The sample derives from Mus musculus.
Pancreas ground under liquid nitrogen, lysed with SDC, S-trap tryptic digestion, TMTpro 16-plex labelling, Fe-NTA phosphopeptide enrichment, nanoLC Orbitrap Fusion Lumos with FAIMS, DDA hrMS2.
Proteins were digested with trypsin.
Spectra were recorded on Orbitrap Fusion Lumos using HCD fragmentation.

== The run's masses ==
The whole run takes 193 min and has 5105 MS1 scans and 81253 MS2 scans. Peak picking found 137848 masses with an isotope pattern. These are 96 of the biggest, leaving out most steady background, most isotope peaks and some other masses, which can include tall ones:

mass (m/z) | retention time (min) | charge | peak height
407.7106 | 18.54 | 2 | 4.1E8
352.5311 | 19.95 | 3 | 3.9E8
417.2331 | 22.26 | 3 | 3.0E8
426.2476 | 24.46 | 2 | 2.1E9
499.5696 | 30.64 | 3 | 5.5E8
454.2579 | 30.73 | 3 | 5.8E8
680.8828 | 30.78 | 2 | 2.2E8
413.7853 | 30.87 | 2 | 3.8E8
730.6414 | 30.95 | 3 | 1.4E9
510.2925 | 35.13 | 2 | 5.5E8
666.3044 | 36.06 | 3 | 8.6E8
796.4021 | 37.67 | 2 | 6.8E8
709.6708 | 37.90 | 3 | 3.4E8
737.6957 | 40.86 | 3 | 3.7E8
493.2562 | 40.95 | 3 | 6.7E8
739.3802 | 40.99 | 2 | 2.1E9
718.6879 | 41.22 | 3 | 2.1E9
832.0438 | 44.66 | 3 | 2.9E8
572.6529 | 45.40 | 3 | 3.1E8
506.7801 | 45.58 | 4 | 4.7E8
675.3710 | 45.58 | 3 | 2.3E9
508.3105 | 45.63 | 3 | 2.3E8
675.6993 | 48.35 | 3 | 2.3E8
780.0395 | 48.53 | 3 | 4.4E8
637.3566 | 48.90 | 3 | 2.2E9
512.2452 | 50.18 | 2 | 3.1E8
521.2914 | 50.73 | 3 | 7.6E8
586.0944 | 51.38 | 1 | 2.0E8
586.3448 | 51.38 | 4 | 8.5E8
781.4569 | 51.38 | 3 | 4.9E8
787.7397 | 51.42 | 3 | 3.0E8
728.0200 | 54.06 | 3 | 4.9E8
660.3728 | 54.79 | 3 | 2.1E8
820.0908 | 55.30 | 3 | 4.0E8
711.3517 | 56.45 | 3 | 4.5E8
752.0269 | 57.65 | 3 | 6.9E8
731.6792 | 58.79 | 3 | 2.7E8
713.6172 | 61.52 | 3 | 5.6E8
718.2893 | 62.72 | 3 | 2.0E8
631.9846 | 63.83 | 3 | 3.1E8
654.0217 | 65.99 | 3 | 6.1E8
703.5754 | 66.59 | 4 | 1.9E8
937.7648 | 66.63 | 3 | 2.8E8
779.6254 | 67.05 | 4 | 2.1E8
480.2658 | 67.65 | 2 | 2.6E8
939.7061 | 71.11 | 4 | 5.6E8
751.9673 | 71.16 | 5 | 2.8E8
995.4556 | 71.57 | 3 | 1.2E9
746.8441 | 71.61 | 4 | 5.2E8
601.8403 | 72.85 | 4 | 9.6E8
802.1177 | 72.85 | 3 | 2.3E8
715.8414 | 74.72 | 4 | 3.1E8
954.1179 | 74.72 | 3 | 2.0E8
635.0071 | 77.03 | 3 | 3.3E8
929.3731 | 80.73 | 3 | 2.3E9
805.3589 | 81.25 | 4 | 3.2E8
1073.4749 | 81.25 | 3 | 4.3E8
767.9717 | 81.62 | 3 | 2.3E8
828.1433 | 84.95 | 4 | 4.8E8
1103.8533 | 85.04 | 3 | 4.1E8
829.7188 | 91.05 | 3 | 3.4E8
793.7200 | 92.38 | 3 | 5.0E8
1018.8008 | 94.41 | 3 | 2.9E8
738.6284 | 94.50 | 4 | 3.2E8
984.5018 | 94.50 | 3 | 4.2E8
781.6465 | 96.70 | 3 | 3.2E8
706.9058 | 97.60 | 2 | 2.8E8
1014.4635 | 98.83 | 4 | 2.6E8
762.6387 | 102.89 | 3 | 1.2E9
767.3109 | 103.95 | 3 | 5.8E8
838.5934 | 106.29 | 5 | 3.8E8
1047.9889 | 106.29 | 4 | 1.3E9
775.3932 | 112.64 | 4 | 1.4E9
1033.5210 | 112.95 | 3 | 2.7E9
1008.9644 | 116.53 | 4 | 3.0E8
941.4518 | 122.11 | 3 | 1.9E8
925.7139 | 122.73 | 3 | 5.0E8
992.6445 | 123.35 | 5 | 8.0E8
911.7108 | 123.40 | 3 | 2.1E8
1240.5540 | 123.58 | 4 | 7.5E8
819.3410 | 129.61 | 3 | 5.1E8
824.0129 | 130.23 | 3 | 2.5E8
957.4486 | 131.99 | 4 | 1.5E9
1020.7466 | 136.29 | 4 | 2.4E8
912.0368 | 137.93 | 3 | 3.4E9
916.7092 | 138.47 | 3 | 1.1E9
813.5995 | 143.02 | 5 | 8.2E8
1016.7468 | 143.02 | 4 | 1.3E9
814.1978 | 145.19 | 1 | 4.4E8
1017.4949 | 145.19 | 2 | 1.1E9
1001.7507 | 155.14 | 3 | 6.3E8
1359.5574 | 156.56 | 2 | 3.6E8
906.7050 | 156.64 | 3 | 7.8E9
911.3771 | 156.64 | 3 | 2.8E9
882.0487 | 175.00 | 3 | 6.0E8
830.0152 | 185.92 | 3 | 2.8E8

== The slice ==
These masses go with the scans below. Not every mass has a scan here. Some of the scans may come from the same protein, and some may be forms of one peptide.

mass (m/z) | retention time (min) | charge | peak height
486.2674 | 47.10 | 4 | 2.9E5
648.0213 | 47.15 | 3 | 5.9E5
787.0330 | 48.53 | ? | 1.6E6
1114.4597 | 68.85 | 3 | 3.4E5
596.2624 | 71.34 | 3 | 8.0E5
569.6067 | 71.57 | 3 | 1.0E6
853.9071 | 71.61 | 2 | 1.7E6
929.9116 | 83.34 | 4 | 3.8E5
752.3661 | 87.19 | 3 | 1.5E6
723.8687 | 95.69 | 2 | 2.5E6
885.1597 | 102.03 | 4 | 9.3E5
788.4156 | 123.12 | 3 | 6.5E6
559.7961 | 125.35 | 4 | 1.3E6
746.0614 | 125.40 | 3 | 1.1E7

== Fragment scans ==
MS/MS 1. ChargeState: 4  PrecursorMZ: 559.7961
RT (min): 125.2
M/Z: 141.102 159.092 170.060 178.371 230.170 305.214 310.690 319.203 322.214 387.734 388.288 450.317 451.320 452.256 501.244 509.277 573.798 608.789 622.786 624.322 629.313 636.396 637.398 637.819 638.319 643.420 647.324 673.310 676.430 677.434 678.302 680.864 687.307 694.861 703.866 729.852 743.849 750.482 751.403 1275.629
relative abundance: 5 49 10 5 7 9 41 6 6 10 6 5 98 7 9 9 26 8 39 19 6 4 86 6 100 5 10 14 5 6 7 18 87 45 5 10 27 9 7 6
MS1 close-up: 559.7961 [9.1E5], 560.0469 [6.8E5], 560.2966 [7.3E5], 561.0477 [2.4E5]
Proposed sequence: (tmtpro)-RLS(ph)MENEELLWK(tmtpro)
Confidence in the match: confident
Marked peaks:
y1	451.32
y2	637.40
y2²⁺	319.20
y3	750.48
b5²⁺	501.24
b7²⁺	622.79
b8²⁺	687.31
b9²⁺	743.85
y2-NH3²⁺	310.69
b3-H3PO4	643.42
b3-H3PO4²⁺	322.21
b4-H3PO4²⁺	387.73
b5-H3PO4²⁺	452.26
b6-H3PO4²⁺	509.28
b7-H3PO4²⁺	573.80
b8-H3PO4	1275.63
b8-H3PO4²⁺	638.32
b8-H2O²⁺	678.30
b9-H3PO4²⁺	694.86
b10-H3PO4²⁺	751.40
immonium W	159.09
cleaved tag	305.21

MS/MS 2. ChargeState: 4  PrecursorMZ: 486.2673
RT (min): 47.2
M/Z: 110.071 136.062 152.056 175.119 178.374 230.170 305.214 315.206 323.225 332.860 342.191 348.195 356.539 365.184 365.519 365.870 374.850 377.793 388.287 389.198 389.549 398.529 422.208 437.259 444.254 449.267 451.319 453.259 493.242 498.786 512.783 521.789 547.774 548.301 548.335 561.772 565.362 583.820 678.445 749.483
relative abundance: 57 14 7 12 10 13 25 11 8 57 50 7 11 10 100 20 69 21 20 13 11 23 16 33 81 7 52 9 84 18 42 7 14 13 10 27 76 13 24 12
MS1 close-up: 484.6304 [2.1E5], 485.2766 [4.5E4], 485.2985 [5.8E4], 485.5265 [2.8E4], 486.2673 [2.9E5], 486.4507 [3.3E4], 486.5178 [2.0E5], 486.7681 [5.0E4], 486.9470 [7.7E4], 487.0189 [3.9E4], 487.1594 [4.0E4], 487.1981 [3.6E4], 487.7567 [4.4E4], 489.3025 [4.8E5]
Proposed sequence: (tmtpro)-RVS(ph)GSGGHAAINK(tmtpro)
Confidence in the match: fairly confident
Competing matches: (tmtpro)-RVSGS(ph)GGHAAINK(tmtpro), doubtful
The doubt is over which residue is modified.
Marked peaks (top candidate):
y1	451.32
y2	565.36
y3	678.45
y4	749.48
b7²⁺	493.24
b8²⁺	561.77
b8³⁺	374.85
b9³⁺	398.53
b10³⁺	422.21
y2-NH3	548.34
b3-H3PO4²⁺	315.21
b7-H3PO4²⁺	444.25
b8-H3PO4²⁺	512.78
b9-H3PO4²⁺	548.30
b10-H3PO4²⁺	583.82
immonium H	110.07
cleaved tag	305.21

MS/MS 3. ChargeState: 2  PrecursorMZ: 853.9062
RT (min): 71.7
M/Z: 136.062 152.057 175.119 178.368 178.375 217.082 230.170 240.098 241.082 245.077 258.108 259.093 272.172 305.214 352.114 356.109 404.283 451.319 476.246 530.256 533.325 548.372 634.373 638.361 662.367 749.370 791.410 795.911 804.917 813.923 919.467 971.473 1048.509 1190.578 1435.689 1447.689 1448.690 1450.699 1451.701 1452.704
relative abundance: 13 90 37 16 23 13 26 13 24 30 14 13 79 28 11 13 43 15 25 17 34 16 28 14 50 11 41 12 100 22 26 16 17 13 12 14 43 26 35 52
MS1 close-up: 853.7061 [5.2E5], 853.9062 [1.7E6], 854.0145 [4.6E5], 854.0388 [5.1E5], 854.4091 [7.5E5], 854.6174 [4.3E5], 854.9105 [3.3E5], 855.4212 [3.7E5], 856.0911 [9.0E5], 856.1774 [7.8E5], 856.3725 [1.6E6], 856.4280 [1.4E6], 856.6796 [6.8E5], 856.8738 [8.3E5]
Proposed sequence: (tmtpro)-NSGSFSSPSIS(ph)PR
Confidence in the match: leaning
Competing matches: (tmtpro)-NSGSFSSPS(ph)ISPR, doubtful
The doubt is over which residue is modified.
Marked peaks (top candidate):
y1	175.12
y2	272.17
b7	971.47
y6-H3PO4	638.36
y12-H3PO4	1190.58
precursor-H3PO4²⁺	804.92
cleaved tag	305.21

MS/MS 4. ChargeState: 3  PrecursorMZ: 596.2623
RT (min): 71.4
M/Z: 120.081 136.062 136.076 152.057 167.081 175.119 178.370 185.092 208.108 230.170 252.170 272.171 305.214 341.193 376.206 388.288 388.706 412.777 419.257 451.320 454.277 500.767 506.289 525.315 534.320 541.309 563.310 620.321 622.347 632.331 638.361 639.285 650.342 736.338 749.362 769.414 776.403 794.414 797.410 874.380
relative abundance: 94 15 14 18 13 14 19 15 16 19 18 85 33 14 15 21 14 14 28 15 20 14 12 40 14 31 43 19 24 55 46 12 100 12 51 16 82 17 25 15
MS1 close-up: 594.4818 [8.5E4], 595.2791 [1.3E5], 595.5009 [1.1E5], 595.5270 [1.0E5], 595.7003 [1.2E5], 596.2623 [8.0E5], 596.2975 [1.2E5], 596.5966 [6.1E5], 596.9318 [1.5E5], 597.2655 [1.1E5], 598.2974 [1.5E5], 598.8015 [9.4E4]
Proposed sequence: (tmtpro)-NSGSFSS(ph)PSIS(ph)PR
Confidence in the match: fairly confident
Competing matches: (tmtpro)-NSGSFS(ph)SPSIS(ph)PR, doubtful
The doubt is over which residue is modified.
Marked peaks (top candidate):
y1	175.12
y2	272.17
y5	639.29
y6	736.34
b1	419.26
b2	506.29
b3	563.31
b4	650.34
b5	797.41
y3-H3PO4	341.19
y4-H3PO4	454.28
y5-H3PO4	541.31
y6-H3PO4	638.36
b4-H2O	632.33
a4	622.35
a5	769.41
internal PS-H2O	167.08
internal PS	185.09
immonium F	120.08
cleaved tag	305.21

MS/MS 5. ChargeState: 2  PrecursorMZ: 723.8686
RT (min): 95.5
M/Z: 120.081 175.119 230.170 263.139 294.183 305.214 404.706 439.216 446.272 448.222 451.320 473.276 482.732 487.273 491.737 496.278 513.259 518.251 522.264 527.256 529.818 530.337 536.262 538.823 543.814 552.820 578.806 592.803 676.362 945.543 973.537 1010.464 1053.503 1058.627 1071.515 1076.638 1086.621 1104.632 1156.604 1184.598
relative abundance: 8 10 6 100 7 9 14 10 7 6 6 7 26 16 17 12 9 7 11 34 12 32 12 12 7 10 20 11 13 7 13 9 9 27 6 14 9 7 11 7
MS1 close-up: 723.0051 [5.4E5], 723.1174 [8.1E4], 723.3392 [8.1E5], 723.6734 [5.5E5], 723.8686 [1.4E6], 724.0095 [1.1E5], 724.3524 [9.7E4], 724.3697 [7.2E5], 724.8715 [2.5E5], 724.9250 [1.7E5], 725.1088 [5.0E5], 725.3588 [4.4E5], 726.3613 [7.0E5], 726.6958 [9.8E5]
Proposed sequence: (tmtpro)-RS(ph)PTSSAIPF
Confidence in the match: tentative
Competing matches: (tmtpro)-RSPTS(ph)SAIPF, doubtful
The doubt is over which residue is modified.
Marked peaks (top candidate):
y2	263.14
b7	1071.52
b7²⁺	536.26
b8	1184.60
b8²⁺	592.80
b2-H3PO4	530.34
b5-H2O²⁺	448.22
b6-H2O²⁺	491.74
b7-H3PO4	973.54
b7-H2O	1053.50
b7-H3PO4²⁺	487.27
b7-H2O²⁺	527.26
b8-H3PO4	1086.62
b8-H3PO4²⁺	543.81
a8	1156.60
immonium F	120.08
cleaved tag	305.21

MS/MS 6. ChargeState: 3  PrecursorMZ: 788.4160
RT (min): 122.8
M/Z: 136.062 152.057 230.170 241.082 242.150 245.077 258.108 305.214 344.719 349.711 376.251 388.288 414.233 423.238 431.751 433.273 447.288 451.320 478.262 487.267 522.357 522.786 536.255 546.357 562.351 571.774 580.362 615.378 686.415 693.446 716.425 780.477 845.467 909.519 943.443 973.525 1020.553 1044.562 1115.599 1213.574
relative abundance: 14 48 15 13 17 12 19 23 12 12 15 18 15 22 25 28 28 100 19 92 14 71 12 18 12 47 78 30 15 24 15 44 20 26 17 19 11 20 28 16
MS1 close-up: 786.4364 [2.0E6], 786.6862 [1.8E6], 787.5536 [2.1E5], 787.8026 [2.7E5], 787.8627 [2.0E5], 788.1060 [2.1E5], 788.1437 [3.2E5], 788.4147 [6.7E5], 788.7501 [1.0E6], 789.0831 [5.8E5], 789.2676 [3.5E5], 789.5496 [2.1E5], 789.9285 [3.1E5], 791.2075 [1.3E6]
Proposed sequence: (tmtpro)-QLS(ph)TEQAALQESLEK(tmtpro)
Confidence in the match: fairly confident
Competing matches: (tmtpro)-QLST(ph)EQAALQESLEK(tmtpro), doubtful
The doubt is over which residue is modified.
Marked peaks (top candidate):
y1	451.32
y2	580.36
y3	693.45
y4	780.48
y5	909.52
b1	433.27
b2	546.36
b5	943.44
b8	1213.57
y2-H2O	562.35
y6-NH3	1020.55
b3-H3PO4	615.38
b4-H3PO4	716.43
b5-H3PO4	845.47
b6-H3PO4	973.53
b7-H3PO4	1044.56
b8-H3PO4	1115.60
internal LQ	242.15
internal EQ	258.11
cleaved tag	305.21

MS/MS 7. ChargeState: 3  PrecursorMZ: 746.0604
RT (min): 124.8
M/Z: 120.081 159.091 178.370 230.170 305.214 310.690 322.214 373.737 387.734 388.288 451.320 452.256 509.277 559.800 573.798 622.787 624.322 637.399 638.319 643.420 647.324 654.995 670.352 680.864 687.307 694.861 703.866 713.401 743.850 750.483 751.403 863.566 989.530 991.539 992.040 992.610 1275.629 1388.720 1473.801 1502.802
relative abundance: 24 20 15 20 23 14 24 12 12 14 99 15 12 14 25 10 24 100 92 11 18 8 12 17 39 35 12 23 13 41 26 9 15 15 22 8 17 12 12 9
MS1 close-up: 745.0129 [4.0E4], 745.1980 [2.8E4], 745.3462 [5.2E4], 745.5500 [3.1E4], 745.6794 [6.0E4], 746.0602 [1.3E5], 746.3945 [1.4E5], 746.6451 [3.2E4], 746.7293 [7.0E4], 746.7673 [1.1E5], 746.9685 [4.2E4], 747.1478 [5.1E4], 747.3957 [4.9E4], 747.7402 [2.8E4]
Same neutral mass as scan 1, at another charge and at about the same time. The peaks in common include scan 1's b7²⁺, b8²⁺, b9²⁺, y1, y2 and y3.
Proposed sequence: (tmtpro)-RLS(ph)MENEELLWK(tmtpro)
Confidence in the match: confident
Marked peaks:
y1	451.32
y2	637.40
y3	750.48
y4	863.57
y5	992.61
b7²⁺	622.79
b8²⁺	687.31
b9²⁺	743.85
y2-NH3²⁺	310.69
b3-H3PO4	643.42
b3-H3PO4²⁺	322.21
b4-H3PO4²⁺	387.73
b5-H3PO4²⁺	452.26
b6-H3PO4²⁺	509.28
b7-H3PO4²⁺	573.80
b8-H3PO4	1275.63
b8-H3PO4²⁺	638.32
b9-H3PO4	1388.72
b9-H3PO4²⁺	694.86
b10-H3PO4²⁺	751.40
precursor-H3PO4³⁺	713.40
immonium W	159.09
cleaved tag	305.21

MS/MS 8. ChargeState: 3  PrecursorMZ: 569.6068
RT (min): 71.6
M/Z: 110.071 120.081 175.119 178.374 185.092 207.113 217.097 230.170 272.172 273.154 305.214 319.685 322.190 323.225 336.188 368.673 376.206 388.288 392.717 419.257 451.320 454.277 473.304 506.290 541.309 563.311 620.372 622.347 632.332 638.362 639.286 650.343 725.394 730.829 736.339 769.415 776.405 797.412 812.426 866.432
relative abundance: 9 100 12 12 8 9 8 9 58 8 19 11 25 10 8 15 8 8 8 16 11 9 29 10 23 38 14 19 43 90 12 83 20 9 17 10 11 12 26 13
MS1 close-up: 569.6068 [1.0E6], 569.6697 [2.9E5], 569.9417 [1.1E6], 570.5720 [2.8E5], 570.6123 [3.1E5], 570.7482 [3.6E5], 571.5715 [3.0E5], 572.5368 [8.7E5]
Compared with scan 4, the neutral mass is about 79.97 Da lighter. Recurring here: scan 4's b2, b3, b4, b5, y1, y2, y5 and y6.
Proposed sequence: (tmtpro)-NSGSFSSPSIS(ph)PR
Confidence in the match: confident
Marked peaks:
y1	175.12
y2	272.17
y5	639.29
y6	736.34
y6²⁺	368.67
b1	419.26
b2	506.29
b3	563.31
b4	650.34
b5	797.41
y4-H3PO4	454.28
y5-H3PO4	541.31
y6-H3PO4	638.36
y6-H3PO4²⁺	319.69
y7-H3PO4	725.39
y8-H3PO4	812.43
b4-H2O	632.33
b6-H2O	866.43
a4	622.35
a5	769.42
internal SP	185.09
immonium F	120.08
cleaved tag	305.21

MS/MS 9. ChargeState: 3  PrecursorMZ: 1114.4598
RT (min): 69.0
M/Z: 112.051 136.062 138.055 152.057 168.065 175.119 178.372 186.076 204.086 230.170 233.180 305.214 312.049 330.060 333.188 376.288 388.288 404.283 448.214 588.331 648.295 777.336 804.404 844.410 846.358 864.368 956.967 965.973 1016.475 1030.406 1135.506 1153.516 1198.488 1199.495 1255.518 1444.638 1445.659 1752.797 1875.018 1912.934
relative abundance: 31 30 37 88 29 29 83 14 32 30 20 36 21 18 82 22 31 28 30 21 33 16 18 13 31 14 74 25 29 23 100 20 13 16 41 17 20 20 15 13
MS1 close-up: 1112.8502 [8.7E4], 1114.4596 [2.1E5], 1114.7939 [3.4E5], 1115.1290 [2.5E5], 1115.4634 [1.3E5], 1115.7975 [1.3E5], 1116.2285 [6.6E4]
Proposed sequence: (tmtpro)-VS(ph)DSESEDPQK(tmtpro)GPAS(ph)DS(ph)EAEDASR
Confidence in the match: tentative
Competing matches: (tmtpro)-VSDS(ph)ESEDPQK(tmtpro)GPAS(ph)DS(ph)EAEDASR, doubtful; (tmtpro)-VS(ph)DSES(ph)EDPQK(tmtpro)GPAS(ph)DSEAEDASR, doubtful
The doubt is over which residue is modified.
Marked peaks (top candidate):
y1	175.12
y3	333.19
y4	448.21
y6	648.30
y7	777.34
b1	404.28
y8-H3PO4	846.36
b3-H3PO4	588.33
b5-H3PO4	804.40
b8-H3PO4	1135.51
a1	376.29
cleaved tag	305.21

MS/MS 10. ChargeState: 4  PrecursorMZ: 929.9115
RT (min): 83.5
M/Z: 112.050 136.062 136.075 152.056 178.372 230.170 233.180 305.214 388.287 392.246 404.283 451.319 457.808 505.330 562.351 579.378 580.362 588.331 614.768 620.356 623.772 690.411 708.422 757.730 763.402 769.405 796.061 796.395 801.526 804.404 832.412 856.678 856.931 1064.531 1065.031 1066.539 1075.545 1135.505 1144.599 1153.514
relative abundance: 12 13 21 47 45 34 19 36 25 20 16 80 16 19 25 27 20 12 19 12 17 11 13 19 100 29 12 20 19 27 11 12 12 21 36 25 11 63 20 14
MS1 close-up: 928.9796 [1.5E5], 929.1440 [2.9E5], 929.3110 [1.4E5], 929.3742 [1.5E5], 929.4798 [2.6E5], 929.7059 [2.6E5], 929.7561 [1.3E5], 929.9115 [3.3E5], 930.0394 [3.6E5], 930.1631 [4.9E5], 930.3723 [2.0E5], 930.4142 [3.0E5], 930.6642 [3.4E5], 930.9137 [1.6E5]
Proposed sequence: (tmtpro)-VS(ph)DSESEDPPRPQAS(ph)DSES(ph)EELPK(tmtpro)PR
Confidence in the match: doubtful
Competing matches: (tmtpro)-VS(ph)DSESEDPPRPQAS(ph)DS(ph)ESEELPK(tmtpro)PR, doubtful; (tmtpro)-VS(ph)DSESEDPPRPQASDS(ph)ES(ph)EELPK(tmtpro)PR, doubtful
The doubt is over which residue is modified.
Marked peaks (top candidate):
y4	801.53
y5²⁺	457.81
b1	404.28
b3-H3PO4	588.33
b5-H3PO4	804.40
b8-H3PO4	1135.51
cleaved tag	305.21

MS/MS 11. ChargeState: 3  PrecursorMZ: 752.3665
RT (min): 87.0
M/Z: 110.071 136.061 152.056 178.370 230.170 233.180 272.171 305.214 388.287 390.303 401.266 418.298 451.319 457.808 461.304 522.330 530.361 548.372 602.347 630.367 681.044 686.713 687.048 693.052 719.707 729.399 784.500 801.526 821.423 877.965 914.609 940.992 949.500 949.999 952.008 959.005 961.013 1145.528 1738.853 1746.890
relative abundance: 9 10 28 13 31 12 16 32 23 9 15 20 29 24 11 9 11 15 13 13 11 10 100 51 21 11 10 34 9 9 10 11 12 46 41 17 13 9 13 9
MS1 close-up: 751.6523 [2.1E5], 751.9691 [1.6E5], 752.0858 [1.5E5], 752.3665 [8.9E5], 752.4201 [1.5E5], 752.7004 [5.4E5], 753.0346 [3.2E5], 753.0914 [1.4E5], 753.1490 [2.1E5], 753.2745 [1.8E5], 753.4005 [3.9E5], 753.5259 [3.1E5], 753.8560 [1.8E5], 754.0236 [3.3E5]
Proposed sequence: (tmtpro)-IS(ph)DS(ph)ESEELPK(tmtpro)PR
Confidence in the match: fairly confident
Competing matches: (tmtpro)-IS(ph)DSES(ph)EELPK(tmtpro)PR, doubtful
The doubt is over which residue is modified.
Marked peaks (top candidate):
y2	272.17
y4	801.53
y4²⁺	401.27
y5	914.61
y5²⁺	457.81
y6²⁺	522.33
y8²⁺	630.37
b1	418.30
y4-NH3	784.50
y10-H3PO4²⁺	729.40
b3-H3PO4	602.35
a1	390.30
precursor-H3PO4³⁺	719.71
cleaved tag	305.21

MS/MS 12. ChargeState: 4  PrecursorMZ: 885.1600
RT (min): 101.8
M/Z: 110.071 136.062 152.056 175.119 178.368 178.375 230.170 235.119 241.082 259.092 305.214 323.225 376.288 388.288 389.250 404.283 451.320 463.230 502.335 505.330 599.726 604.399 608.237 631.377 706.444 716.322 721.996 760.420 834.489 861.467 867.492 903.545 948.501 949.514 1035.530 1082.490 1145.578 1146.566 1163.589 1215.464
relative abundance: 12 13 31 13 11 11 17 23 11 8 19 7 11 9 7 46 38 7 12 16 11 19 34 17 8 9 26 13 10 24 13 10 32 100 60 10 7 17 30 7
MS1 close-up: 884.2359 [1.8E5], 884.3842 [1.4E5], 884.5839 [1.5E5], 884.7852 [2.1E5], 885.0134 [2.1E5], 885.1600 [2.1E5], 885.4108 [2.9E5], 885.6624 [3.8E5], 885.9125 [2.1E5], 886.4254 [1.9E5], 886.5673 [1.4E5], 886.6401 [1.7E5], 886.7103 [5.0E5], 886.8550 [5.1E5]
Proposed sequence: (tmtpro)-VTVTEDPHIDS(ph)HDNDSDIQSSTEELTLR
Confidence in the match: tentative
Competing matches: (tmtpro)-VTVTEDPHIDSHDNDS(ph)DIQSSTEELTLR, tentative
The doubt is over which residue is modified.
Marked peaks (top candidate):
y1	175.12
y3	389.25
y4	502.34
y5	631.38
y6	760.42
y7	861.47
y8	948.50
y9	1035.53
y10	1163.59
b1	404.28
b2	505.33
b3	604.40
b5	834.49
b6	949.51
y10-H2O	1145.58
y10-NH3	1146.57
b17-H3PO4²⁺	1082.49
a1	376.29
internal PH	235.12
internal EE-H2O	241.08
internal EE	259.09
internal DPHI	463.23
immonium H	110.07
cleaved tag	305.21

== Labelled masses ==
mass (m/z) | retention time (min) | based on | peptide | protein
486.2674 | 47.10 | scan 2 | (tmtpro)-RVS(ph)GSGGHAAINK(tmtpro) (site uncertain) | Mtus1
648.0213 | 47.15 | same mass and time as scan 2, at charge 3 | (tmtpro)-RVS(ph)GSGGHAAINK(tmtpro) (site uncertain) | Mtus1
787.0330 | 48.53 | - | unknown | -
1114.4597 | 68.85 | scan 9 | (tmtpro)-VS(ph)DSESEDPQK(tmtpro)GPAS(ph)DS(ph)EAEDASR (uncertain) | Iws1, if the peptide is right
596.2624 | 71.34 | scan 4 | (tmtpro)-NSGSFSS(ph)PSIS(ph)PR (site uncertain) | Mtus1
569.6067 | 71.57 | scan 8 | (tmtpro)-NSGSFSSPSIS(ph)PR | Mtus1
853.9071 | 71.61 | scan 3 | (tmtpro)-NSGSFSSPSIS(ph)PR (site uncertain) | Mtus1
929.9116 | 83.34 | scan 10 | (tmtpro)-VS(ph)DSESEDPPRPQAS(ph)DSES(ph)EELPK(tmtpro)PR (only a guess) | Iws1, if the peptide is right
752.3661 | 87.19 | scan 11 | (tmtpro)-IS(ph)DS(ph)ESEELPK(tmtpro)PR (site uncertain) | Iws1
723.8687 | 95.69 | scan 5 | (tmtpro)-RS(ph)PTSSAIPF (uncertain) | Mtus1, if the peptide is right
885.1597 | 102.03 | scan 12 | (tmtpro)-VTVTEDPHIDS(ph)HDNDSDIQSSTEELTLR (site uncertain) | Mtus1
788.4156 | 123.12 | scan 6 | (tmtpro)-QLS(ph)TEQAALQESLEK(tmtpro) (site uncertain) | Mtus1
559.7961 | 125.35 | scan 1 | (tmtpro)-RLS(ph)MENEELLWK(tmtpro) | Mtus1
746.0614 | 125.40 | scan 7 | (tmtpro)-RLS(ph)MENEELLWK(tmtpro) | Mtus1

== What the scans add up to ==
- Scans 1, 2, 3, 4, 6, 7, 8 and 12: 5 peptides of Microtubule-associated tumor suppressor 1 homolog (Mtus1, Q5HZI1). These scans cover residues 365-392, 749-761, 1141-1155, 1162-1173 and 1198-1210 of its 1210 residues. Scan 5 may belong here too.